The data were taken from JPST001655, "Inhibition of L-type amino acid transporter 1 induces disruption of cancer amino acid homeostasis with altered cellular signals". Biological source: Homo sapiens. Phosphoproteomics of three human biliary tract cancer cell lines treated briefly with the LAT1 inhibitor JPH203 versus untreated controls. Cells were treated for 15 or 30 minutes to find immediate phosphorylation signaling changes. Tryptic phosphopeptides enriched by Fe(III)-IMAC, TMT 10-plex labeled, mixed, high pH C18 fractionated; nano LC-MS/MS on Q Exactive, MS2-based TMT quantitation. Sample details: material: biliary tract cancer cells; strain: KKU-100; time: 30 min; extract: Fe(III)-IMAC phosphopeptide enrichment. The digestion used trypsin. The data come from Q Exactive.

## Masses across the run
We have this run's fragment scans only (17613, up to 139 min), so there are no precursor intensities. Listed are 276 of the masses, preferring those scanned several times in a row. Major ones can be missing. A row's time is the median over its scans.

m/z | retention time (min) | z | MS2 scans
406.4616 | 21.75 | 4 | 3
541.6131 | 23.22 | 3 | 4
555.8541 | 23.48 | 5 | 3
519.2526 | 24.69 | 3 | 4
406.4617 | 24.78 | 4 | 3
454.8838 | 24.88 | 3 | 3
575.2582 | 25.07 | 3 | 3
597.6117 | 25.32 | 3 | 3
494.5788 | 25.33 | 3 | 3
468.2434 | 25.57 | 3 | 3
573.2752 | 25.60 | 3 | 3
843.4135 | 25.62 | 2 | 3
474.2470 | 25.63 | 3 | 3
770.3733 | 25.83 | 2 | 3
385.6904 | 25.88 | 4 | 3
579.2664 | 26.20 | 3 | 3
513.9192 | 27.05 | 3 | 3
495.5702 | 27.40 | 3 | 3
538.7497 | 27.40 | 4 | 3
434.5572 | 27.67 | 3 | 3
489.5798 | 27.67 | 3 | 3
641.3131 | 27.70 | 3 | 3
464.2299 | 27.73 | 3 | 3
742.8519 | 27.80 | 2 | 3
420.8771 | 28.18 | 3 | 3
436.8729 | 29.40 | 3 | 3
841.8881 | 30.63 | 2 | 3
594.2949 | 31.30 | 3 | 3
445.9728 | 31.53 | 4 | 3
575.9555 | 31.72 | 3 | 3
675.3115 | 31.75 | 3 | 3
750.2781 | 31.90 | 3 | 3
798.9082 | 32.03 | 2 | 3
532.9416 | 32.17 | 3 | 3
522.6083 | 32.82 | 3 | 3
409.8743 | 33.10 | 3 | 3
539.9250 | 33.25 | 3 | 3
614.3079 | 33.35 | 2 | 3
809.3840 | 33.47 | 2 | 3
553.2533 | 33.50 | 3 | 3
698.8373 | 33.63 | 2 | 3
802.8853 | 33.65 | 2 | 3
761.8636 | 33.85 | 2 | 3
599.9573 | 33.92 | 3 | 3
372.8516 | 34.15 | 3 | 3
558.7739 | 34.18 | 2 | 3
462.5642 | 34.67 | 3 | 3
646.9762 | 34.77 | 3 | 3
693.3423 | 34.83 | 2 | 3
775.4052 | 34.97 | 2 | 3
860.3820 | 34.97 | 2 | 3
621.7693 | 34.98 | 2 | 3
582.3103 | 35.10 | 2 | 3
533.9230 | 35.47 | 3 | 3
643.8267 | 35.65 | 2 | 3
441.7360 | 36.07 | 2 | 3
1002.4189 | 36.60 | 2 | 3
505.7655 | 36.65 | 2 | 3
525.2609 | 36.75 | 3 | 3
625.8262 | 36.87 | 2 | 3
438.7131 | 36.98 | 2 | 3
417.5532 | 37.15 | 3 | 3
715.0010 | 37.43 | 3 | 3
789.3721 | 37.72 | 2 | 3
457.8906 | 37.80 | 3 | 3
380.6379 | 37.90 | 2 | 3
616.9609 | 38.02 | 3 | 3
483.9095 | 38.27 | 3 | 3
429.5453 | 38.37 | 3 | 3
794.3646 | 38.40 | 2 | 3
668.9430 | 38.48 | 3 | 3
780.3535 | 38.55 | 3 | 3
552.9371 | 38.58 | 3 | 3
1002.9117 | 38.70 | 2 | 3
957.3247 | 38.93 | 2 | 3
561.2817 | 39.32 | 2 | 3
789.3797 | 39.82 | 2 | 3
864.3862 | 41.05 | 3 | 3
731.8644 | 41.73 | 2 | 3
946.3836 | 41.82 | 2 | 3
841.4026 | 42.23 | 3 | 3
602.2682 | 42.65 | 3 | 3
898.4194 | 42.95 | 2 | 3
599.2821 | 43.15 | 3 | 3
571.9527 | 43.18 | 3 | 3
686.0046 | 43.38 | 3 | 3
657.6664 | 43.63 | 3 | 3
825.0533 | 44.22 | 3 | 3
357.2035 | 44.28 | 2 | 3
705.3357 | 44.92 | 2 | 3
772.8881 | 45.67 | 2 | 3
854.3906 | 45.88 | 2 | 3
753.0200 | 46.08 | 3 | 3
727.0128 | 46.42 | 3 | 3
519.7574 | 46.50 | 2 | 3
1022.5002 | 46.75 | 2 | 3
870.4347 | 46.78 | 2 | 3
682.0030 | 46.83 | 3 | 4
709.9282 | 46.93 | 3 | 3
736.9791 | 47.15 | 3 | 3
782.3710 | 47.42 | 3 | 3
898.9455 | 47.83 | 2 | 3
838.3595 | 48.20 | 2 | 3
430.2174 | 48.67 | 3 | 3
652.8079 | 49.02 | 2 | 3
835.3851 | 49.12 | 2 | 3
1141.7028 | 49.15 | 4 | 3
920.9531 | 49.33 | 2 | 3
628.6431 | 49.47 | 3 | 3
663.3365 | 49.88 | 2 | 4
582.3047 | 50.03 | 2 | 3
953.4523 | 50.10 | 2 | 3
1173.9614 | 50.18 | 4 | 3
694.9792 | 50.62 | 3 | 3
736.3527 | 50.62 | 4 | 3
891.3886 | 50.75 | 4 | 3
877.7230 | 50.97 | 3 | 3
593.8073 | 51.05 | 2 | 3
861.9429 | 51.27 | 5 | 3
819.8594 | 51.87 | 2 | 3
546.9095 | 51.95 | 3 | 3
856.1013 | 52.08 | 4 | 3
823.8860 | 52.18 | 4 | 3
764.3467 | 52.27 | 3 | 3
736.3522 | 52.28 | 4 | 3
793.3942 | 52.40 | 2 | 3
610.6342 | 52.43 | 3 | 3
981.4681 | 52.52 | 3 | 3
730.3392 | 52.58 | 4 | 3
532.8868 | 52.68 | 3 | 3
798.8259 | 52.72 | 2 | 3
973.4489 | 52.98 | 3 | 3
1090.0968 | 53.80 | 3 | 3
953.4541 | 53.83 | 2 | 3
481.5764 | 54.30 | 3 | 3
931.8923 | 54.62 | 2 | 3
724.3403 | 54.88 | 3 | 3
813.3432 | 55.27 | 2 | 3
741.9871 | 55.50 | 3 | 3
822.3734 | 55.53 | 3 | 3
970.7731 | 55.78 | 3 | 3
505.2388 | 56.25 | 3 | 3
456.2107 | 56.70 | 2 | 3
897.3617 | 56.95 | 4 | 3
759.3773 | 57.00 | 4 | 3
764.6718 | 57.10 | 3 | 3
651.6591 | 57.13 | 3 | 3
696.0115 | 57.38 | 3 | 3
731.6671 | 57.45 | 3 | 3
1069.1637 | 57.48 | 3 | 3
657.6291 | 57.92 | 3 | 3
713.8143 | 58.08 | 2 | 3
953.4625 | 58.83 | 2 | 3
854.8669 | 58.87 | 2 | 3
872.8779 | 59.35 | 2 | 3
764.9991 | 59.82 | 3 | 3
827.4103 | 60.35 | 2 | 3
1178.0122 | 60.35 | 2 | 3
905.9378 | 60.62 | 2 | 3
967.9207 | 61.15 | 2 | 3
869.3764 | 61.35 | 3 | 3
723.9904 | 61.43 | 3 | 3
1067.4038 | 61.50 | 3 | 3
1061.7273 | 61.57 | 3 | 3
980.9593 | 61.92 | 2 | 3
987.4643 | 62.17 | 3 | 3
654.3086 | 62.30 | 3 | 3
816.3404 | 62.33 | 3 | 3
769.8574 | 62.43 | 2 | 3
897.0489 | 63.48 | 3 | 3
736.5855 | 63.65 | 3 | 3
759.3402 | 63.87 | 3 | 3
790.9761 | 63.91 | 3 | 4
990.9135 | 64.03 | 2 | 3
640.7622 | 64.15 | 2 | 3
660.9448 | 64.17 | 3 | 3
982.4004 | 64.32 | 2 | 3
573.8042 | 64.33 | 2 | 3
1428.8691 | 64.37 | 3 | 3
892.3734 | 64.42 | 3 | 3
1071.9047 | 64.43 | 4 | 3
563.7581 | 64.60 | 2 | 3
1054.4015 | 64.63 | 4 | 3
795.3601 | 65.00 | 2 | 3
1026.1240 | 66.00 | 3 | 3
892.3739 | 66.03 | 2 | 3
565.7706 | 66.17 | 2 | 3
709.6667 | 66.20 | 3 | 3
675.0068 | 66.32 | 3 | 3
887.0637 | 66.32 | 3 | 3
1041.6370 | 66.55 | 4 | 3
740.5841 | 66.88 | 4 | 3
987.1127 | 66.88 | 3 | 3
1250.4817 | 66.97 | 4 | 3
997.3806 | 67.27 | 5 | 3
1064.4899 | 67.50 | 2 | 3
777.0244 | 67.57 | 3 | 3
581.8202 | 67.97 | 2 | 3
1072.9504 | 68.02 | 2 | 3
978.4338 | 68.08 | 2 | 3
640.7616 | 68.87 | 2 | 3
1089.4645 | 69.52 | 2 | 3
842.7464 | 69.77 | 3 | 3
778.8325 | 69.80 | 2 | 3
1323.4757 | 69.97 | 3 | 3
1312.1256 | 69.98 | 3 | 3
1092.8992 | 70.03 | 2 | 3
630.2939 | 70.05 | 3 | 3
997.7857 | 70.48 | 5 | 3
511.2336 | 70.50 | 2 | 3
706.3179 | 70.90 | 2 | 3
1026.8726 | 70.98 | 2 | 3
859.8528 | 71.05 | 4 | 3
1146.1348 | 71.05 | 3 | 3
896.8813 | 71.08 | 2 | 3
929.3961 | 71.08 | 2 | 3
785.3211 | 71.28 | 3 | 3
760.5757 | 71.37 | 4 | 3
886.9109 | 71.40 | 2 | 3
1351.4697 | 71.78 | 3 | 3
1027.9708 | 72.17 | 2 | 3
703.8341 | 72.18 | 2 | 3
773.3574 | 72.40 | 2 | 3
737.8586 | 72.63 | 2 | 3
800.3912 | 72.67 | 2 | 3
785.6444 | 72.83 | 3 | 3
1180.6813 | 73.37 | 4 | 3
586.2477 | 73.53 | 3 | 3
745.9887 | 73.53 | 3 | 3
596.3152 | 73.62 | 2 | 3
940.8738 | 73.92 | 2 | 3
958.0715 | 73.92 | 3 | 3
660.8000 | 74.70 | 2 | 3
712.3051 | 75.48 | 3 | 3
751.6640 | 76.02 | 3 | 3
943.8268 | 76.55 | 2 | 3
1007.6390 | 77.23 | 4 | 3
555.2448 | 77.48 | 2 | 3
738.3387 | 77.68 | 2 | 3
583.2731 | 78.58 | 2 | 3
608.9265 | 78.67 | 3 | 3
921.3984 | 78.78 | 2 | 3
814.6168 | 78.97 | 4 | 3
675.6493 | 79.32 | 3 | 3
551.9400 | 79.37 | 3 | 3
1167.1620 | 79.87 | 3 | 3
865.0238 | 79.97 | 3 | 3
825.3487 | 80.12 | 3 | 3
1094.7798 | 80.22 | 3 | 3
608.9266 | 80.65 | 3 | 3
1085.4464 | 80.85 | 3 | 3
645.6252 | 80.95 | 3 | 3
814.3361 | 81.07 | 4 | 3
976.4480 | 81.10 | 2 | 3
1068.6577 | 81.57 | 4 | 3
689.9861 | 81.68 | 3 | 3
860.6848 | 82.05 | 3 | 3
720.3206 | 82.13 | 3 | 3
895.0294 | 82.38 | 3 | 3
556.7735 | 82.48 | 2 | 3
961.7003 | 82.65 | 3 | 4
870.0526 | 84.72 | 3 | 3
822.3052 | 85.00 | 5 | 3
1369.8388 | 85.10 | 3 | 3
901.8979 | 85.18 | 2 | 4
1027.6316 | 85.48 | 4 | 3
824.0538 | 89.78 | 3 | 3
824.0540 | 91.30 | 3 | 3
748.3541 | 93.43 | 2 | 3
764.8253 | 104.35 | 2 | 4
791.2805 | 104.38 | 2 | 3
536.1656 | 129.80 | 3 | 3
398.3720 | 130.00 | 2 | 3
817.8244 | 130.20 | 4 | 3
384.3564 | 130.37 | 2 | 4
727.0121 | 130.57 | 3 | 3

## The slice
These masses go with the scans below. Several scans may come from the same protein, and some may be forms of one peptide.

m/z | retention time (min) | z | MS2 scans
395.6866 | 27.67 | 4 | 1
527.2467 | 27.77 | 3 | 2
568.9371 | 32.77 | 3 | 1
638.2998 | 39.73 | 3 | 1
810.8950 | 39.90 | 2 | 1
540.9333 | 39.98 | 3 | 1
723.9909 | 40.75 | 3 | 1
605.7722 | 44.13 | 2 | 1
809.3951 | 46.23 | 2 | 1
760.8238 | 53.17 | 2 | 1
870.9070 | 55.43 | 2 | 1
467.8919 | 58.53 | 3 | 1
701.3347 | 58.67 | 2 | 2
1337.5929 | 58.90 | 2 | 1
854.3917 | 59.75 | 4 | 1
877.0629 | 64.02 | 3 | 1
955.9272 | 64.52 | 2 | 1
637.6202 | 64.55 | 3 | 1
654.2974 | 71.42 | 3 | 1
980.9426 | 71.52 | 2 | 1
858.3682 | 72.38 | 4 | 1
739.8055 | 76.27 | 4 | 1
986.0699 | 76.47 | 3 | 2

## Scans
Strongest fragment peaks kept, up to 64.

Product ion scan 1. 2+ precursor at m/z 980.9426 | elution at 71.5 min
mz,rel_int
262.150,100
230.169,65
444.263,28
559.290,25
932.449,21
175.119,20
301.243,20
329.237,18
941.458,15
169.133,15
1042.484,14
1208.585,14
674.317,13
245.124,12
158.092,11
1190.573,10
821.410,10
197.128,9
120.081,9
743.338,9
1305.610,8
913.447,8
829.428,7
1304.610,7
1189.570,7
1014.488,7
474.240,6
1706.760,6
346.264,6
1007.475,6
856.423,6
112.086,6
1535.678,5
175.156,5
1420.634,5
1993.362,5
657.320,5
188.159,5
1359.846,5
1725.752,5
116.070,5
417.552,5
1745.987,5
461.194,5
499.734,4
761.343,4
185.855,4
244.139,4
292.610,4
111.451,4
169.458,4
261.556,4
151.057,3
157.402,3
Proposed peptide: [TMT6plex]-VDDDSLGEFPVT[Phospho]N[Deamidated]SR
Match confidence: high
Source protein: Zinc finger protein ubi-d4 (DPF2, Q92785)
Peak identities: 175.119 y(1), 262.150 y(2), 329.237 b(1), 444.263 b(2), 559.290 b(3), 674.317 b(4), 761.343 b(5), 1304.610 b(10), 158.092 y(1)-NH3, 244.139 y(2)-H2O, 245.124 y(2)-NH3, 932.449 y(8)-H3PO4, 743.338 b(5)-H2O, 856.423 b(6)-H2O, 913.447 b(7)-H2O, 1042.484 b(8)-H2O, 301.243 a(1), 169.133 int(PV-CO), 197.128 int(PV), 112.086 Imm-R-NH3, 120.081 Imm-F, 230.169 cleaved tag, 1305.610 b(10) isotope

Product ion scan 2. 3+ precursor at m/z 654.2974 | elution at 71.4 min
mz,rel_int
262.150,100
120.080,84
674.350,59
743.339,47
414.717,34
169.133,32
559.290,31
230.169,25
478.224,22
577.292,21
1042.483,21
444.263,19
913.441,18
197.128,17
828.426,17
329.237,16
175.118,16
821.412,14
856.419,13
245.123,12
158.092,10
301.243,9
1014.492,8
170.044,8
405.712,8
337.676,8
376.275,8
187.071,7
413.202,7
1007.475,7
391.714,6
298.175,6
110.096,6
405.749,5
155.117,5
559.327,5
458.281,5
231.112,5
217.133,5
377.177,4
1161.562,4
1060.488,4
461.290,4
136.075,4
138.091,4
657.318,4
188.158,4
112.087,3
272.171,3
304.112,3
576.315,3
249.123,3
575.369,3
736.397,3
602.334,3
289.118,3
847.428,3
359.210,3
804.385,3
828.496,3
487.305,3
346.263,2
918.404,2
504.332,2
Proposed peptide: [TMT6plex]-VDDDSLGEFPVT[Phospho]N[Deamidated]SR
Match confidence: very low
Alternatives: [TMT6plex]-VDDDS[Phospho]LGEFPVTNSR as its M+1 isotope - very low
Source protein: Zinc finger protein ubi-d4 (DPF2, Q92785), if the peptide is right
Peak identities, assuming the first: 175.118 y(1), 262.150 y(2), 377.177 y(3), 329.237 b(1), 444.263 b(2), 559.290 b(3), 1060.488 b(8), 158.092 y(1)-NH3, 245.123 y(2)-NH3, 743.339 b(5)-H2O, 856.419 b(6)-H2O, 913.441 b(7)-H2O, 1042.483 b(8)-H2O, 301.243 a(1), 169.133 int(PV-CO), 187.071 int(GE), 197.128 int(PV), 112.087 Imm-R-NH3, 120.080 Imm-F, 230.169 cleaved tag

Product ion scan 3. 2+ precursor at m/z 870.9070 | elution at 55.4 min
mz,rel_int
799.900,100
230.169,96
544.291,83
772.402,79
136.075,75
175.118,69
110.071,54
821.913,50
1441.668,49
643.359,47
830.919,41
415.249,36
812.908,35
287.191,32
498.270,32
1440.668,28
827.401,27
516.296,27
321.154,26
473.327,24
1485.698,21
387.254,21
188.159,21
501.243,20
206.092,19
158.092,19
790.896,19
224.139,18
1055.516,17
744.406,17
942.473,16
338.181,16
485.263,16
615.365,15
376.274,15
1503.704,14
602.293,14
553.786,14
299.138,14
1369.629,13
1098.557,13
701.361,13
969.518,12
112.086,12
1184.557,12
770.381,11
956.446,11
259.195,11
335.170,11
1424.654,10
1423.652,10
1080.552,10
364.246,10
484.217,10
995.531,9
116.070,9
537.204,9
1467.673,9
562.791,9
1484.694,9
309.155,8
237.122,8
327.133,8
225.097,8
Proposed peptide: [TMT6plex]-GQEVETS[Phospho]VTYYR
Match confidence: high
Source protein: Cytochrome b5 type B (CYB5B, O43169)
Peak identities: 175.118 y(1), 338.181 y(2), 501.243 y(3), 602.293 y(4), 701.361 y(5), 287.191 b(1), 415.249 b(2), 544.291 b(3), 643.359 b(4), 772.402 b(5), 158.092 y(1)-NH3, 321.154 y(2)-NH3, 484.217 y(3)-NH3, 770.381 y(6)-H3PO4, 942.473 b(7)-H3PO4, 259.195 a(1), 387.254 a(2), 516.296 a(3), 615.365 a(4), 744.406 a(5), 821.913 p-H3PO4++, 299.138 int(YY-CO), 327.133 int(YY), 112.086 Imm-R-NH3, 136.075 Imm-Y, 230.169 cleaved tag

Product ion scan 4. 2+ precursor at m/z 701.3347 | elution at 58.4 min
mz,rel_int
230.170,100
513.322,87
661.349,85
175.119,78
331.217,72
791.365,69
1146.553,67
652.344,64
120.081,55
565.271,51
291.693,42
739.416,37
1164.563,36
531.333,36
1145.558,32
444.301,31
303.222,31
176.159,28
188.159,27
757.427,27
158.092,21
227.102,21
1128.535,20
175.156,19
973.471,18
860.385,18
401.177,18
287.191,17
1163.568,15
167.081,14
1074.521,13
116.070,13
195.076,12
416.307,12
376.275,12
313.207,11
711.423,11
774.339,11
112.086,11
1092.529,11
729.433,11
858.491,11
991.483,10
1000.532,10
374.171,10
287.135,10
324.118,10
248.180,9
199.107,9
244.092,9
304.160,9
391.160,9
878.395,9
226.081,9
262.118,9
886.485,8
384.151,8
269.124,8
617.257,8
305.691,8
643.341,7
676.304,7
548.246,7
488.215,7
Proposed peptide: [TMT6plex]-TLS[Phospho]PEFNER
Match confidence: very high
Source protein: Extended synaptotagmin-1 (ESYT1, Q9BSJ8)
Peak identities: 175.119 y(1), 304.160 y(2), 565.271 y(4), 791.365 y(6), 331.217 b(1), 444.301 b(2), 158.092 y(1)-NH3, 287.135 y(2)-NH3, 401.177 y(3)-NH3, 548.246 y(4)-NH3, 676.304 y(5)-H2O, 774.339 y(6)-NH3, 860.385 y(7)-H3PO4, 973.471 y(8)-H3PO4, 513.322 b(3)-H3PO4, 739.416 b(5)-H3PO4, 886.485 b(6)-H3PO4, 1000.532 b(7)-H3PO4, 303.222 a(1), 416.307 a(2), 652.344 p-H3PO4++, 199.107 int(PE-CO), 226.081 int(NE-H2O), 227.102 int(PE), 244.092 int(NE), 262.118 int(FN), 374.171 int(PEF), 391.160 int(EFN), 488.215 int(PEFN), 617.257 int(PEFNE), 112.086 Imm-R-NH3, 120.081 Imm-F, 230.170 cleaved tag

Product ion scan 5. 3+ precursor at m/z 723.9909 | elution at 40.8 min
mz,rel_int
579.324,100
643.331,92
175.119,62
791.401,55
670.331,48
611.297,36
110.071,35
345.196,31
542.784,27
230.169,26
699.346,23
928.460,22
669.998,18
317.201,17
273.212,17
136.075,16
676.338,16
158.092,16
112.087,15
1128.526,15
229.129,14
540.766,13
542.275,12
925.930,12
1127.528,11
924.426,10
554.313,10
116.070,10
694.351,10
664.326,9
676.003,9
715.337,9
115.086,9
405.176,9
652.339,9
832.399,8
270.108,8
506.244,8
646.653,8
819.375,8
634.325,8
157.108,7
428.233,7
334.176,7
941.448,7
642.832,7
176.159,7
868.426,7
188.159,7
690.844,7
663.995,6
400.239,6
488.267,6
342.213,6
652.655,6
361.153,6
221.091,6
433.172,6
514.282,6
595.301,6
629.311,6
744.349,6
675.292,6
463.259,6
Proposed peptide: [TMT6plex]-DM[Oxidation]NS[Phospho]PTDRHPDGYLAR
Match confidence: very high
Source protein: SLIT-ROBO Rho GTPase-activating protein 1 (SRGAP1, Q7Z6B7)
Peak identities: 175.119 y(1), 579.324 y(5), 694.351 y(6), 791.401 y(7), 928.460 y(8), 542.784 y(9)++, 699.346 y(12)++, 345.196 b(1), 157.108 y(1)-H2O, 158.092 y(1)-NH3, 229.129 y(2)-NH3, 342.213 y(3)-NH3, 676.338 y(6)-H2O, 428.233 b(2)-CH4SO, 542.275 b(3)-CH4SO, 675.292 b(4)-H3PO4, 317.201 a(1), 221.091 int(GY), 270.108 int(PDG), 334.176 int(GYL), 433.172 int(PDGY), 506.244 int(DRHP), 110.071 Imm-H, 112.087 Imm-R-NH3, 136.075 Imm-Y, 230.169 cleaved tag

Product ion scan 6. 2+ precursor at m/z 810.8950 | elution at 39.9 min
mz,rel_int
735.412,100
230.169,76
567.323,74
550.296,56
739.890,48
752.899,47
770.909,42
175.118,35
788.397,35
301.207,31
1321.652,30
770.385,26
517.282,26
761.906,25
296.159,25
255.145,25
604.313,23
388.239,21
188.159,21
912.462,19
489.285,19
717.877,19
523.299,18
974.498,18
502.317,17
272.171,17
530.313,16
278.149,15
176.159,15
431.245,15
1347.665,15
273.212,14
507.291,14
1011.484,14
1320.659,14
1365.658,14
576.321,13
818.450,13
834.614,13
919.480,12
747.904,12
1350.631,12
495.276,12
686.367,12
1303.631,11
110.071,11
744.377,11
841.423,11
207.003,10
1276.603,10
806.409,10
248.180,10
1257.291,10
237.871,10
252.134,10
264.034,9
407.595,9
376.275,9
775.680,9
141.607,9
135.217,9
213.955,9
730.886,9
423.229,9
Proposed peptide: [TMT6plex]-ASESTT[Phospho]PAPPTPR
Match confidence: high
Source protein: MICAL-like protein 1 (MICALL1, Q8N3F8)
Peak identities: 175.118 y(1), 272.171 y(2), 567.323 y(5), 735.412 y(7), 301.207 b(1), 388.239 b(2), 517.282 b(3), 604.313 b(4), 255.145 y(2)-NH3, 550.296 y(5)-NH3, 818.450 y(8)-H3PO4, 788.397 b(6)-H3PO4, 273.212 a(1), 489.285 a(3), 576.321 a(4), 761.906 p-H3PO4++, 278.149 int(PPT-H2O), 296.159 int(PPT), 230.169 cleaved tag

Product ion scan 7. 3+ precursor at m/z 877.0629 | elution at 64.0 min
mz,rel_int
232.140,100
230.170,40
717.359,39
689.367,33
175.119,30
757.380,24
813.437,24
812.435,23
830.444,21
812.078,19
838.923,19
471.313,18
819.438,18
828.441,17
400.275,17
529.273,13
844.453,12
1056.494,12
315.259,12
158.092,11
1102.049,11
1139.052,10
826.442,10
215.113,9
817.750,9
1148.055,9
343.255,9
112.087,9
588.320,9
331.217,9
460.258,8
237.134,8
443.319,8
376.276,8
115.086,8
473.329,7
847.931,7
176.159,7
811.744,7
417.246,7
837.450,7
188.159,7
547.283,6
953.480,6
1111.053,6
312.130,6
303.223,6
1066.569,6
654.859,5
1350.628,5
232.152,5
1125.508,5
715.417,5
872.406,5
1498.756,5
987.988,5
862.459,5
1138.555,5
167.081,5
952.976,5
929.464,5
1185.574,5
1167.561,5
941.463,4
Proposed peptide: [TMT6plex]-TEQELPRPQS[Phospho]PSDLDS[Phospho]LDGR
Match confidence: very high
Source protein: Atrophin-1 (ATN1, P54259)
Peak identities: 175.119 y(1), 232.140 y(2), 331.217 b(1), 460.258 b(2), 588.320 b(3), 717.359 b(4), 830.444 b(5), 654.859 b(9)++, 158.092 y(1)-NH3, 215.113 y(2)-NH3, 529.273 y(5)-H3PO4, 757.380 y(7)-H3PO4, 872.406 y(8)-H3PO4, 1056.494 y(10)-H3PO4, 812.435 b(5)-H2O, 1066.569 b(7)-NH3, 689.367 b(10)-H3PO4++, 838.923 b(13)-H3PO4++, 952.976 b(15)-H3PO4++, 303.223 a(1), 112.087 Imm-R-NH3, 230.170 cleaved tag, 813.437 b(5)-H2O isotope, 953.480 b(15)-H3PO4++ isotope

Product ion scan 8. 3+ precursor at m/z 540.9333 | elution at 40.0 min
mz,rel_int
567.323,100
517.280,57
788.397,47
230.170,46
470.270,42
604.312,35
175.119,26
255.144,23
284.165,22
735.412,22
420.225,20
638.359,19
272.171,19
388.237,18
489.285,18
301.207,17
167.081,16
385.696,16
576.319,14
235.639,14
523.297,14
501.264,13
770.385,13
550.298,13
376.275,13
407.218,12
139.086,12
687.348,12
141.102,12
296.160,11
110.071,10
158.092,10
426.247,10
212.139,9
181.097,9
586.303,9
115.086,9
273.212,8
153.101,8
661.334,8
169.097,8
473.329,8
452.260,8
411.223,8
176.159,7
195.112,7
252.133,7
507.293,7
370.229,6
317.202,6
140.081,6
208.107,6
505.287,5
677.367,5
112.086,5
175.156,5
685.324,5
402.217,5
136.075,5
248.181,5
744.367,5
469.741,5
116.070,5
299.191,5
The same neutral mass as scan 6, at another charge and at about the same time. Recurring here: scan 6's b(1), b(2), b(3), b(4), y(1), y(2), y(5) and y(7).
Proposed peptide: [TMT6plex]-ASESTT[Phospho]PAPPTPR
Match confidence: high
Alternatives: [TMT6plex]-ASEST[Phospho]TPAPPTPR - very low
The fragments leave the site open.
Source protein: MICAL-like protein 1 (MICALL1, Q8N3F8)
Peak identities, assuming the first: 175.119 y(1), 272.171 y(2), 470.270 y(4), 235.639 y(4)++, 567.323 y(5), 284.165 y(5)++, 638.359 y(6), 735.412 y(7), 301.207 b(1), 388.237 b(2), 517.280 b(3), 604.312 b(4), 158.092 y(1)-NH3, 255.144 y(2)-NH3, 452.260 y(4)-H2O, 550.298 y(5)-NH3, 370.229 b(2)-H2O, 586.303 b(4)-H2O, 687.348 b(5)-H2O, 788.397 b(6)-H3PO4, 273.212 a(1), 489.285 a(3), 576.319 a(4), 141.102 int(PA-CO), 169.097 int(PA), 195.112 int(PP), 296.160 int(PPT), 112.086 Imm-R-NH3, 230.170 cleaved tag

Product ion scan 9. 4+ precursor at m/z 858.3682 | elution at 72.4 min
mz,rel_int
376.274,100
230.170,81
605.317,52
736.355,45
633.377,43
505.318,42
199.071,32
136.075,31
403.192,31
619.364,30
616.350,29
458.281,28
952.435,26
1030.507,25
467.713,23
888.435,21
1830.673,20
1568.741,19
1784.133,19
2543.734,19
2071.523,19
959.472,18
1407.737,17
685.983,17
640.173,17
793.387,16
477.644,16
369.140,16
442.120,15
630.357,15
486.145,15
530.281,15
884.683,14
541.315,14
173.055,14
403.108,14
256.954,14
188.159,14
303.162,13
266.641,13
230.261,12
Proposed peptide: [TMT6plex]-VEM[Oxidation]MS[Phospho]EAALNGNGDDLNNYDSDDQEK[TMT6plex] as its M+2 isotope
Match confidence: very low
Alternatives: [TMT6plex]-VEM[Oxidation]MSEAALN[Deamidated]GNGDDLNNY[Phospho]DSDDQEK[TMT6plex] as its M+1 isotope - very low; [TMT6plex]-VEM[Oxidation]MSEAALNGN[Deamidated]GDDLNNY[Phospho]DSDDQEK[TMT6plex] as its M+1 isotope - very low; [TMT6plex]-VEM[Oxidation]MSEAALNGNGDDLNNYDS[Phospho]DDQEK[TMT6plex] as its M+2 isotope - very low
Source protein: CAP-Gly domain-containing linker protein 1 (CLIP1, P30622), if the peptide is right
Peak identities, assuming the first: 376.274 y(1), 505.318 y(2), 633.377 y(3), 458.281 b(2), 605.317 b(3), 736.355 b(4), 616.350 y(3)-NH3, 541.315 b(3)-CH4SO, 136.075 Imm-Y, 230.170 cleaved tag

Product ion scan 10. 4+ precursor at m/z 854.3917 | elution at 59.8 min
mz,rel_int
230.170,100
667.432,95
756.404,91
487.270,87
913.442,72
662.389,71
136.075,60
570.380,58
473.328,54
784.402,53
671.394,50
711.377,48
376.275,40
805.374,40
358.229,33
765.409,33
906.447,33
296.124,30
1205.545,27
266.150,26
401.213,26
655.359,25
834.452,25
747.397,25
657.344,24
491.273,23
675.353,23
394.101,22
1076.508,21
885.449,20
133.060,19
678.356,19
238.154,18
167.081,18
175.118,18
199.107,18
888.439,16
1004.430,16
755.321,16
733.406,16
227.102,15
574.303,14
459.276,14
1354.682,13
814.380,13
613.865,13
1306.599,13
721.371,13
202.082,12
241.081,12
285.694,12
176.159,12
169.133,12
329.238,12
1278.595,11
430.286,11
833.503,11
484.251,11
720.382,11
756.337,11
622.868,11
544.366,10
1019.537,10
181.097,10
Proposed peptide: [TMT6plex]-QEPAEEYET[Phospho]PES[Phospho]PVPPARSPS[Phospho]PPPK[TMT6plex]
Match confidence: moderate
Alternatives: [TMT6plex]-QEPAEEYET[Phospho]PES[Phospho]PVPPARS[Phospho]PSPPPK[TMT6plex] - very low; [TMT6plex]-QEPAEEYETPES[Phospho]PVPPARS[Phospho]PS[Phospho]PPPK[TMT6plex] - very low
The fragments leave the site open.
Source protein: Atrophin-1 (ATN1, P54259)
Peak identities, assuming the first: 376.275 y(1), 473.328 y(2), 570.380 y(3), 285.694 y(3)++, 667.432 y(4), 720.382 y(11)++, 358.229 b(1), 487.270 b(2), 655.359 b(4), 784.402 b(5), 913.442 b(6), 1076.508 b(7), 1205.545 b(8), 833.503 y(6)-H3PO4, 622.868 y(10)-H3PO4++, 671.394 y(11)-H3PO4++, 711.377 y(11)-H2O++, 459.276 a(2), 756.404 a(5), 885.449 a(6), 199.107 int(EP-CO), 227.102 int(EP), 266.150 int(PPA), 394.101 int(PES[Phospho]), 136.075 Imm-Y, 230.170 cleaved tag

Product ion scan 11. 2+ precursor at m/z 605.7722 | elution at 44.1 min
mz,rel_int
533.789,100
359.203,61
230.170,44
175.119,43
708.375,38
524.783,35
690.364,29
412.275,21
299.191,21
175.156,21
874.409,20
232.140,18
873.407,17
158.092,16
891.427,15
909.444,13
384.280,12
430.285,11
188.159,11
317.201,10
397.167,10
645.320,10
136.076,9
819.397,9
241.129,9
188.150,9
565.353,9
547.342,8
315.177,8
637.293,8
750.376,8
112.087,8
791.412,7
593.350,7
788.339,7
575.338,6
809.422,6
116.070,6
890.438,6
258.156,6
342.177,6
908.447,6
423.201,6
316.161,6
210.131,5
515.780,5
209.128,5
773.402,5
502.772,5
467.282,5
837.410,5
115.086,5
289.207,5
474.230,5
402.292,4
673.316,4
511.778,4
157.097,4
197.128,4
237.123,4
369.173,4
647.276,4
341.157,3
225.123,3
Proposed peptide: [TMT6plex]-S[Phospho]IYDTM[Oxidation]R
Match confidence: very high
Source protein: Microtubule-actin cross-linking factor 1, isoforms 6/7 (MACF1, O94854)
Peak identities: 175.119 y(1), 423.201 y(3), 397.167 b(1), 673.316 b(3), 788.339 b(4), 158.092 y(1)-NH3, 258.156 y(2)-CH4SO, 359.203 y(3)-CH4SO, 474.230 y(4)-CH4SO, 637.293 y(5)-CH4SO, 750.376 y(6)-CH4SO, 412.275 b(2)-H3PO4, 575.338 b(3)-H3PO4, 690.364 b(4)-H3PO4, 791.412 b(5)-H3PO4, 369.173 a(1), 645.320 a(3), 112.087 Imm-R-NH3, 136.076 Imm-Y, 230.170 cleaved tag

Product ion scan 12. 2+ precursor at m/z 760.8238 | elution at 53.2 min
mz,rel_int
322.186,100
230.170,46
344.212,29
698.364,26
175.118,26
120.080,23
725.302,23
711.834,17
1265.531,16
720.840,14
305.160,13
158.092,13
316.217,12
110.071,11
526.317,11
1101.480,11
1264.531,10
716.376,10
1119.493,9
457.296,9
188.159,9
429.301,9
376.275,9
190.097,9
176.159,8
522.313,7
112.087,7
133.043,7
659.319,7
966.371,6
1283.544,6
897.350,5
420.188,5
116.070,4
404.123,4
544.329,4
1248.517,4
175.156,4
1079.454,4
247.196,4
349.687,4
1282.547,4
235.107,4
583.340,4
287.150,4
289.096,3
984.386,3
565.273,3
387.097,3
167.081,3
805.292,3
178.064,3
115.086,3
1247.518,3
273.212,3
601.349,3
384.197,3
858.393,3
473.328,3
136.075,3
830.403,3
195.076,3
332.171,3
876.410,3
Proposed peptide: [TMT6plex]-NLS[Phospho]GDC[Carbamidomethyl]QDFR
Match confidence: very high
Source protein: Microtubule-actin cross-linking factor 1, isoforms 6/7 (MACF1, O94854)
Peak identities: 175.118 y(1), 322.186 y(2), 565.273 y(4), 725.302 y(5), 897.350 y(7), 344.212 b(1), 457.296 b(2), 158.092 y(1)-NH3, 305.160 y(2)-NH3, 420.188 y(3)-NH3, 966.371 y(8)-H3PO4, 1079.454 y(9)-H3PO4, 526.317 b(3)-H3PO4, 583.340 b(4)-H3PO4, 698.364 b(5)-H3PO4, 858.393 b(6)-H3PO4, 1101.480 b(8)-H3PO4, 316.217 a(1), 429.301 a(2), 711.834 p-H3PO4++, 289.096 int(C[Carbamidomethyl]Q), 404.123 int(DC[Carbamidomethyl]Q), 112.087 Imm-R-NH3, 120.080 Imm-F, 133.043 Imm-C(cam), 230.170 cleaved tag

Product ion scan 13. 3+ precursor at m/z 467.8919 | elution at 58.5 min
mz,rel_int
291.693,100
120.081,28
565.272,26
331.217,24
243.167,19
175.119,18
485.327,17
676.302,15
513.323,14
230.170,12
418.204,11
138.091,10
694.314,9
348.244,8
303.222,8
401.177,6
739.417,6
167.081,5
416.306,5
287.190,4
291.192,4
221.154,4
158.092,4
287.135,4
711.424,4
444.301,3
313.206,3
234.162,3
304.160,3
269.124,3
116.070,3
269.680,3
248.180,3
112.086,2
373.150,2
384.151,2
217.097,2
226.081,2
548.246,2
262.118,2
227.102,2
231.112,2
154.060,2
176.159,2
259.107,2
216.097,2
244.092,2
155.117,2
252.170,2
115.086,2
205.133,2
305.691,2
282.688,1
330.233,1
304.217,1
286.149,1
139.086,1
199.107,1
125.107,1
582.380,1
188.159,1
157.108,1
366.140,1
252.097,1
The same neutral mass as scan 4, at another charge and at about the same time. Recurring here: scan 4's b(1), b(2), y(1), y(2) and y(4).
Proposed peptide: [TMT6plex]-TLS[Phospho]PEFNER
Match confidence: very high
Source protein: Extended synaptotagmin-1 (ESYT1, Q9BSJ8)
Peak identities: 175.119 y(1), 304.160 y(2), 418.204 y(3), 565.272 y(4), 694.314 y(5), 331.217 b(1), 444.301 b(2), 157.108 y(1)-H2O, 158.092 y(1)-NH3, 286.149 y(2)-H2O, 287.135 y(2)-NH3, 401.177 y(3)-NH3, 548.246 y(4)-NH3, 676.302 y(5)-H2O, 513.323 b(3)-H3PO4, 739.417 b(5)-H3PO4, 303.222 a(1), 416.306 a(2), 199.107 int(PE-CO), 216.097 int(NE-CO), 226.081 int(NE-H2O), 227.102 int(PE), 244.092 int(NE), 262.118 int(FN), 112.086 Imm-R-NH3, 120.081 Imm-F, 230.170 cleaved tag

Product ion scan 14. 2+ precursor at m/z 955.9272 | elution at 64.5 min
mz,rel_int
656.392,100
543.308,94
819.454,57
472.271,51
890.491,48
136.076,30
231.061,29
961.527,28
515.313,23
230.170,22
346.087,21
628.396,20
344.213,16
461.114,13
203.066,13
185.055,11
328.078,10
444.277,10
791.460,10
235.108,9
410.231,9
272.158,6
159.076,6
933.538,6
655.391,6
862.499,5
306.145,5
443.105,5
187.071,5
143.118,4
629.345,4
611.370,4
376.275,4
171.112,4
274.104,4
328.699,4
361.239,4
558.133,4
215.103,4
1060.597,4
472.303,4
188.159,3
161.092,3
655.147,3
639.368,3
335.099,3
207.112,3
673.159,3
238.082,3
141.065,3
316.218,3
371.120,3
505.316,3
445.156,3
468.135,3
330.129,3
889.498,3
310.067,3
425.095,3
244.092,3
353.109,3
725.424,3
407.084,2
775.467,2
Proposed peptide: [TMT6plex]-NQAIYAAVDDDDDDAA
Match confidence: very high
Source protein: Lariat debranching enzyme (DBR1, Q9UK59)
Peak identities: 161.092 y(2), 344.213 b(1), 472.271 b(2), 543.308 b(3), 656.392 b(4), 819.454 b(5), 890.491 b(6), 961.527 b(7), 1060.597 b(8), 639.368 b(4)-NH3, 316.218 a(1), 444.277 a(2), 515.313 a(3), 628.396 a(4), 791.460 a(5), 862.499 a(6), 933.538 a(7), 143.118 int(AV-CO), 159.076 int(DA-CO), 171.112 int(AV), 187.071 int(DA), 203.066 int(DD-CO), 207.112 int(YA-CO), 215.103 int(VD), 231.061 int(DD), 235.108 int(YA), 306.145 int(YAA), 330.129 int(VDD), 346.087 int(DDD), 445.156 int(VDDD), 461.114 int(DDDD), 136.076 Imm-Y, 230.170 cleaved tag

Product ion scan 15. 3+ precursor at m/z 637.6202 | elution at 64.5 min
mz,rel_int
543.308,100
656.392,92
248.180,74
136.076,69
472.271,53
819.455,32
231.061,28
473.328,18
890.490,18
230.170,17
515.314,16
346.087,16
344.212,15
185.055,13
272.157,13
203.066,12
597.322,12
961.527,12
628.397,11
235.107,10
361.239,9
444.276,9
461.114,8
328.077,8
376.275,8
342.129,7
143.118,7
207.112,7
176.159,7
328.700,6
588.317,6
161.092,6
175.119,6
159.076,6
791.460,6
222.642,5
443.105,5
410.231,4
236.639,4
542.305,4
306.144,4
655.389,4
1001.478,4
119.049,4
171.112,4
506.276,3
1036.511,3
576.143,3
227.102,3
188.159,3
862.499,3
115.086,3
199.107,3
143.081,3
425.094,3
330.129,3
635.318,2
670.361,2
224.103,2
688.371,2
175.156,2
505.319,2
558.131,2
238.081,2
Same neutral mass as scan 14, at another charge and at about the same time. The peaks in common include scan 14's b(1), b(2), b(3), b(4), b(5), b(6), b(7) and y(2).
Proposed peptide: [TMT6plex]-NQAIYAAVDDDDDDAA
Match confidence: very high
Source protein: Lariat debranching enzyme (DBR1, Q9UK59)
Peak identities: 161.092 y(2), 344.212 b(1), 472.271 b(2), 543.308 b(3), 656.392 b(4), 819.455 b(5), 890.490 b(6), 961.527 b(7), 143.081 y(2)-H2O, 444.276 a(2), 515.314 a(3), 628.397 a(4), 791.460 a(5), 862.499 a(6), 143.118 int(AV-CO), 171.112 int(AV), 203.066 int(DD-CO), 207.112 int(YA-CO), 231.061 int(DD), 235.107 int(YA), 306.144 int(YAA), 330.129 int(VDD), 346.087 int(DDD), 461.114 int(DDDD), 136.076 Imm-Y, 230.170 cleaved tag

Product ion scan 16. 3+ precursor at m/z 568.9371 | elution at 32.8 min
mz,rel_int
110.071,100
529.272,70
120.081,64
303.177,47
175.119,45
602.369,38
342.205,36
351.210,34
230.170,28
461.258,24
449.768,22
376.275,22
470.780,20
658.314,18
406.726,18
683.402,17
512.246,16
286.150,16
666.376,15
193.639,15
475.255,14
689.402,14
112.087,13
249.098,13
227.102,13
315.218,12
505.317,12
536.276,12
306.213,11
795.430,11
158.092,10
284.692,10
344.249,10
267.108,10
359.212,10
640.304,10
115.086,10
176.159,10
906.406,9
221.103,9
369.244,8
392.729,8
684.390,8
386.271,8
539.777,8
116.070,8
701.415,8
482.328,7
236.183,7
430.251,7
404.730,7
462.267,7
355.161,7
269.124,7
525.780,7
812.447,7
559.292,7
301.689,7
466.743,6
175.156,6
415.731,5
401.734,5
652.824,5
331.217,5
Proposed peptide: [TMT6plex]-RLS[Phospho]DEHEPEQR
Match confidence: very high
Source protein: Lariat debranching enzyme (DBR1, Q9UK59)
Peak identities: 175.119 y(1), 303.177 y(2), 529.272 y(4), 658.314 y(5), 386.271 b(1), 193.639 b(1)++, 158.092 y(1)-NH3, 286.150 y(2)-NH3, 512.246 y(4)-NH3, 640.304 y(5)-H2O, 906.406 y(7)-H2O, 482.328 b(2)-NH3, 284.692 b(3)-H3PO4++, 683.402 b(4)-H3PO4, 342.205 b(4)-H3PO4++, 812.447 b(5)-H3PO4, 406.726 b(5)-H3PO4++, 475.255 b(6)-H3PO4++, 539.777 b(7)-H3PO4++, 652.824 b(9)-H3PO4++, 536.276 p-H3PO4+++, 227.102 int(EP), 249.098 int(EH-H2O), 267.108 int(EH), 355.161 int(PEQ), 110.071 Imm-H, 112.087 Imm-R-NH3, 230.170 cleaved tag

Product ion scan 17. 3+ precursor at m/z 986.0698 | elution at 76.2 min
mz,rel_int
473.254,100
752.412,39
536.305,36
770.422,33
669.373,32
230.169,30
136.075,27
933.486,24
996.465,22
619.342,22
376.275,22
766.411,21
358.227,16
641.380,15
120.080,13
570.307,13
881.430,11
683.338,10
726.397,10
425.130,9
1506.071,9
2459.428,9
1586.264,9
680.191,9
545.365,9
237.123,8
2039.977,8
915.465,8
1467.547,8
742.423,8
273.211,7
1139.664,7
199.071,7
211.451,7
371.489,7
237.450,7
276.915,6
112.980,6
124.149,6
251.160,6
Proposed peptide: [TMT6plex]-QDPVTYIS[Phospho]ET[Phospho]DEEDDFM[Oxidation]C[Carbamidomethyl]K[TMT6plex]
Match confidence: very high
Source protein: Replication factor C subunit 1 (RFC1, P35251)
Peak identities: 376.275 y(1), 536.305 y(2), 683.338 y(3), 358.227 b(1), 473.254 b(2), 570.307 b(3), 669.373 b(4), 770.422 b(5), 933.486 b(6), 619.342 y(3)-CH4SO, 766.411 y(4)-CH4SO, 881.430 y(5)-CH4SO, 996.465 y(6)-CH4SO, 752.412 b(5)-H2O, 641.380 a(4), 742.423 a(5), 120.080 Imm-F, 136.075 Imm-Y, 230.169 cleaved tag

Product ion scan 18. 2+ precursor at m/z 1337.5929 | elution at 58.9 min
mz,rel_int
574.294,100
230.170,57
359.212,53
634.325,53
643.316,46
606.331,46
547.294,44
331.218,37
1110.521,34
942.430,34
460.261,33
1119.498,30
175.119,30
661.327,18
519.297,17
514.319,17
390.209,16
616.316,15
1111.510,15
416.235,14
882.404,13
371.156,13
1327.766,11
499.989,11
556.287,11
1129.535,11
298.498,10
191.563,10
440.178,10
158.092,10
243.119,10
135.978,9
Proposed peptide: [TMT6plex]-ETSSPGTDDVFTPAPSDS[Phospho]PSSQR
Match confidence: high
Alternatives: [TMT6plex]-ETSSPGTDDVFTPAPS[Phospho]DSPSSQR - very low
The fragments leave the site open.
Source protein: Sodium/hydrogen exchanger 1 (SLC9A1, P19634)
Peak identities, assuming the first: 175.119 y(1), 390.209 y(3), 574.294 y(5), 359.212 b(1), 460.261 b(2), 547.294 b(3), 634.325 b(4), 1119.498 b(9), 158.092 y(1)-NH3, 556.287 y(5)-H2O, 643.316 y(6)-H3PO4, 942.430 y(9)-H3PO4, 1110.521 y(11)-H3PO4, 616.316 b(4)-H2O, 331.218 a(1), 519.297 a(3), 606.331 a(4), 371.156 int(PGTD), 230.170 cleaved tag

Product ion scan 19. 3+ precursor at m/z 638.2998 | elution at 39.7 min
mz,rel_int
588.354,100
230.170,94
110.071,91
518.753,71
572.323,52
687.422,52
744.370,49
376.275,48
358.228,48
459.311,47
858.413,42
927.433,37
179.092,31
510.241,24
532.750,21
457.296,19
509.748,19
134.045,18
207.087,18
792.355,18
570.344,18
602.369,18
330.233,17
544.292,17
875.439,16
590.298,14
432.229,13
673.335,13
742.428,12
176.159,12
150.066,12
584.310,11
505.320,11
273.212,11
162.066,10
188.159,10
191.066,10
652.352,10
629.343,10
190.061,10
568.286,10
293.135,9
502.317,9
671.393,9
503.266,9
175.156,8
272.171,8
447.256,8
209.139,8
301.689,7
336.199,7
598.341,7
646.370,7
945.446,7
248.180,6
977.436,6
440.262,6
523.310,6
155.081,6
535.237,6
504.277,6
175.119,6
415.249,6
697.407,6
Proposed peptide: [TMT6plex]-QVDGDNS[Phospho]HVEM[Oxidation]K[TMT6plex]
Match confidence: very high
Source protein: Transferrin receptor protein 1 (TFRC, P02786)
Peak identities: 376.275 y(1), 523.310 y(2), 652.352 y(3), 358.228 b(1), 457.296 b(2), 572.323 b(3), 629.343 b(4), 744.370 b(5), 858.413 b(6), 459.311 y(2)-CH4SO, 588.354 y(3)-CH4SO, 687.422 y(4)-CH4SO, 927.433 b(7)-H3PO4, 532.750 b(8)-H3PO4++, 330.233 a(1), 110.071 Imm-H, 230.170 cleaved tag

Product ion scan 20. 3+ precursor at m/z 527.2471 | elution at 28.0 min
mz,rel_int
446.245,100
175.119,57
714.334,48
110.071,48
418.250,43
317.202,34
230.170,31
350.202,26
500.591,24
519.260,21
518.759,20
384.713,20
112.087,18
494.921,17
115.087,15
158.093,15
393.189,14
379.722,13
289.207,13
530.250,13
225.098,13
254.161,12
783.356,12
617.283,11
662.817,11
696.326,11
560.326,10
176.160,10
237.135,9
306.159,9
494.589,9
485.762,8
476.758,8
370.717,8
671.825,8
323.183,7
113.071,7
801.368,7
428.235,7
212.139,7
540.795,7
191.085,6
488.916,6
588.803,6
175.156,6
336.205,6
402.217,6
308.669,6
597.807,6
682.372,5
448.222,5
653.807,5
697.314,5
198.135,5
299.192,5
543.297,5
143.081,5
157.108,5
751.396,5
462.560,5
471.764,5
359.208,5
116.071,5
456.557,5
Proposed peptide: [TMT6plex]-SEPRS[Phospho]PSHSMR
Match confidence: very high
Source protein: Histone-lysine N-methyltransferase 2A (KMT2A, Q03164)
Peak identities: 175.119 y(1), 306.159 y(2), 393.189 y(3), 530.250 y(4), 617.283 y(5), 714.334 y(6), 317.202 b(1), 446.245 b(2), 543.297 b(3), 350.202 b(4)++, 157.108 y(1)-H2O, 158.093 y(1)-NH3, 696.326 y(6)-H2O, 697.314 y(6)-NH3, 783.356 y(7)-H3PO4, 518.759 y(9)-H3PO4++, 428.235 b(2)-H2O, 682.372 b(4)-NH3, 384.713 b(5)-H3PO4++, 476.758 b(7)-H3PO4++, 588.803 b(9)-H3PO4++, 289.207 a(1), 418.250 a(2), 494.589 p-H3PO4+++, 225.098 int(SH), 254.161 int(PR), 110.071 Imm-H, 112.087 Imm-R-NH3, 230.170 cleaved tag, 519.260 y(9)-H3PO4++ isotope

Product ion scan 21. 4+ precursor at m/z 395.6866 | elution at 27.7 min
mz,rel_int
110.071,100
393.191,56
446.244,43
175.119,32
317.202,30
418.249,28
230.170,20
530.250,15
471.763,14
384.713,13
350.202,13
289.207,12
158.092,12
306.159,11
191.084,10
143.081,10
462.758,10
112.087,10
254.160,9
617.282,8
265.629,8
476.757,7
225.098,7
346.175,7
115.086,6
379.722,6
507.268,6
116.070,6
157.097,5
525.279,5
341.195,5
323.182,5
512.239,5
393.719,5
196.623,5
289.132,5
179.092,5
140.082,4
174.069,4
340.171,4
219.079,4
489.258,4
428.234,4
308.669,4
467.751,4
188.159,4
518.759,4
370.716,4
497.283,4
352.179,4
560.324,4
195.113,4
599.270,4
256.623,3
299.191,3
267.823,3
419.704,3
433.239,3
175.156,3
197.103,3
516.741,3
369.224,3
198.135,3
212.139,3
Same neutral mass as scan 20, in a different charge state and at about the same time. Shared peaks include that scan's b(1), b(2), b(4)++, y(1), y(2), y(3), y(4) and y(5).
Proposed peptide: [TMT6plex]-SEPRS[Phospho]PSHSMR
Match confidence: very high
Source protein: Histone-lysine N-methyltransferase 2A (KMT2A, Q03164)
Peak identities: 175.119 y(1), 306.159 y(2), 393.191 y(3), 530.250 y(4), 265.629 y(4)++, 617.282 y(5), 317.202 b(1), 446.244 b(2), 350.202 b(4)++, 158.092 y(1)-NH3, 289.132 y(2)-NH3, 512.239 y(4)-H2O, 256.623 y(4)-H2O++, 599.270 y(5)-H2O, 518.759 y(9)-H3PO4++, 428.234 b(2)-H2O, 341.195 b(4)-H2O++, 384.713 b(5)-H3PO4++, 433.239 b(6)-H3PO4++, 476.757 b(7)-H3PO4++, 516.741 b(7)-H2O++, 289.207 a(1), 418.249 a(2), 191.084 int(SM-CO), 197.103 int(SH-CO), 219.079 int(SM), 225.098 int(SH), 254.160 int(PR), 110.071 Imm-H, 112.087 Imm-R-NH3, 230.170 cleaved tag

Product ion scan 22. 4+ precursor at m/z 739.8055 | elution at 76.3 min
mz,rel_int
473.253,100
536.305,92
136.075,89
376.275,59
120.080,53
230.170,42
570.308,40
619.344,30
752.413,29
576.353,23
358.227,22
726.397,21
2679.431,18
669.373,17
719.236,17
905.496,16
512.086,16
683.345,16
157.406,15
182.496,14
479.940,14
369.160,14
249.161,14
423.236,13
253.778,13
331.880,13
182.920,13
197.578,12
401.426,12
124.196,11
Proposed peptide: [TMT6plex]-QDPVT[Phospho]YIS[Phospho]ETDEEDDFM[Oxidation]C[Carbamidomethyl]K[TMT6plex]
Match confidence: very low
Alternatives: [TMT6plex]-QDPVT[Phospho]Y[Phospho]ISETDEEDDFM[Oxidation]C[Carbamidomethyl]K[TMT6plex] - very low; [TMT6plex]-QDPVT[Phospho]YISET[Phospho]DEEDDFM[Oxidation]C[Carbamidomethyl]K[TMT6plex] - very low; [TMT6plex]-QDPVTY[Phospho]IS[Phospho]ETDEEDDFM[Oxidation]C[Carbamidomethyl]K[TMT6plex] - very low
The fragments leave the site open.
Source protein: Replication factor C subunit 1 (RFC1, P35251), if the peptide is right
Peak identities, assuming the first: 376.275 y(1), 536.305 y(2), 683.345 y(3), 358.227 b(1), 473.253 b(2), 570.308 b(3), 669.373 b(4), 619.344 y(3)-CH4SO, 752.413 b(5)-H3PO4, 120.080 Imm-F, 136.075 Imm-Y, 230.170 cleaved tag

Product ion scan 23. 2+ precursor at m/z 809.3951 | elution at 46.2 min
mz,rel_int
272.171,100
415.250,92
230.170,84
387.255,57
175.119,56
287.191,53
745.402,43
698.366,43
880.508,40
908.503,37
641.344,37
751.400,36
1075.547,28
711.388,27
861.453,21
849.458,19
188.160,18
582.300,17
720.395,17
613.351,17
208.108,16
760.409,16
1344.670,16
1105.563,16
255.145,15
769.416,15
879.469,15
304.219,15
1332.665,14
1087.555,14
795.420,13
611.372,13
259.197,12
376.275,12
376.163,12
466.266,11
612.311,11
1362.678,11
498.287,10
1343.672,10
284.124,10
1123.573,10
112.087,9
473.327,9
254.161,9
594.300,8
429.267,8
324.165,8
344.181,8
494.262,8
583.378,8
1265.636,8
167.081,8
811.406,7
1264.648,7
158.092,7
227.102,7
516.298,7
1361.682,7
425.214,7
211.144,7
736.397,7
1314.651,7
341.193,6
Proposed peptide: [TMT6plex]-GQPEGPLPSSS[Phospho]PR
Match confidence: high
Source protein: Tuberin (TSC2, P49815)
Peak identities: 175.119 y(1), 272.171 y(2), 287.191 b(1), 415.250 b(2), 641.344 b(4), 698.366 b(5), 795.420 b(6), 908.503 b(7), 158.092 y(1)-NH3, 254.161 y(2)-H2O, 255.145 y(2)-NH3, 341.193 y(3)-H3PO4, 612.311 y(6)-H3PO4, 879.469 y(9)-H3PO4, 1105.563 y(11)-H3PO4, 259.197 a(1), 387.255 a(2), 613.351 a(4), 880.508 a(7), 760.409 p-H3PO4++, 211.144 int(PL), 227.102 int(PE), 284.124 int(PEG), 494.262 int(PEGPL), 112.087 Imm-R-NH3, 230.170 cleaved tag

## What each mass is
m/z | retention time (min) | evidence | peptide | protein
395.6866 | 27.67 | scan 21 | [TMT6plex]-SEPRS[Phospho]PSHSMR | KMT2A
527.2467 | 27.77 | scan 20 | [TMT6plex]-SEPRS[Phospho]PSHSMR | KMT2A
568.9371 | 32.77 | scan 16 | [TMT6plex]-RLS[Phospho]DEHEPEQR | DBR1
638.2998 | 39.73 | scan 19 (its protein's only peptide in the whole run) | [TMT6plex]-QVDGDNS[Phospho]HVEM[Oxidation]K[TMT6plex] | TFRC (rests on one peptide)
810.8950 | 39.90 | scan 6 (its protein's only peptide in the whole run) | [TMT6plex]-ASESTT[Phospho]PAPPTPR | MICALL1 (rests on one peptide)
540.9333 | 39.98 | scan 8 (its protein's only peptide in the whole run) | [TMT6plex]-ASESTT[Phospho]PAPPTPR (site uncertain) | MICALL1 (rests on one peptide)
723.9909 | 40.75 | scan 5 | [TMT6plex]-DM[Oxidation]NS[Phospho]PTDRHPDGYLAR | SRGAP1
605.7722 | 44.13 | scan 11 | [TMT6plex]-S[Phospho]IYDTM[Oxidation]R | MACF1
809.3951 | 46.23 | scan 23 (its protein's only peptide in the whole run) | [TMT6plex]-GQPEGPLPSSS[Phospho]PR | TSC2 (rests on one peptide)
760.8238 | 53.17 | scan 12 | [TMT6plex]-NLS[Phospho]GDC[Carbamidomethyl]QDFR | MACF1
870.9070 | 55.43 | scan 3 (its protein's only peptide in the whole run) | [TMT6plex]-GQEVETS[Phospho]VTYYR | CYB5B (rests on one peptide)
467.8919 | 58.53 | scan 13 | [TMT6plex]-TLS[Phospho]PEFNER | ESYT1
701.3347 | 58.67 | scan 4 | [TMT6plex]-TLS[Phospho]PEFNER | ESYT1
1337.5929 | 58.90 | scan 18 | [TMT6plex]-ETSSPGTDDVFTPAPSDS[Phospho]PSSQR (site uncertain) | SLC9A1
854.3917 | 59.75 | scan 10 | [TMT6plex]-QEPAEEYET[Phospho]PES[Phospho]PVPPARSPS[Phospho]PPPK[TMT6plex] (site uncertain) | ATN1
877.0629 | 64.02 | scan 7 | [TMT6plex]-TEQELPRPQS[Phospho]PSDLDS[Phospho]LDGR | ATN1
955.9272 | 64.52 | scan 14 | [TMT6plex]-NQAIYAAVDDDDDDAA | DBR1
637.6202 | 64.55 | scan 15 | [TMT6plex]-NQAIYAAVDDDDDDAA | DBR1
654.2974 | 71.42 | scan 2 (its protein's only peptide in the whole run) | [TMT6plex]-VDDDSLGEFPVT[Phospho]N[Deamidated]SR (only a guess) | DPF2, if the peptide is right (rests on one peptide)
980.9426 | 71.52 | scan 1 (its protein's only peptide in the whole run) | [TMT6plex]-VDDDSLGEFPVT[Phospho]N[Deamidated]SR | DPF2 (rests on one peptide)
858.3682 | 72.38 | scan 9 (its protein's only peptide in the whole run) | [TMT6plex]-VEM[Oxidation]MS[Phospho]EAALNGNGDDLNNYDSDDQEK[TMT6plex] as its M+2 isotope (only a guess) | CLIP1, if the peptide is right (rests on one peptide)
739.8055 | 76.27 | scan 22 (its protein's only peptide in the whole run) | [TMT6plex]-QDPVT[Phospho]YIS[Phospho]ETDEEDDFM[Oxidation]C[Carbamidomethyl]K[TMT6plex] (only a guess) | RFC1, if the peptide is right (rests on one peptide)
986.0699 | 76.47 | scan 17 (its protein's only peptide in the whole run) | [TMT6plex]-QDPVTYIS[Phospho]ET[Phospho]DEEDDFM[Oxidation]C[Carbamidomethyl]K[TMT6plex] | RFC1 (rests on one peptide)

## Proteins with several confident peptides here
- Scans 7 and 10: 2 peptides of Atrophin-1 (ATN1, P54259). These scans cover residues 92-111 and 728-752 of its 1190 residues.
- Scans 11 and 12: 2 peptides of Microtubule-actin cross-linking factor 1, isoforms 6/7 (MACF1, O94854). These scans cover residues 37-43 and 211-220 of its 3515 residues.
- Scans 14, 15 and 16: 2 peptides of Lariat debranching enzyme (DBR1, Q9UK59). These scans cover residues 512-522 and 529-544 of its 544 residues.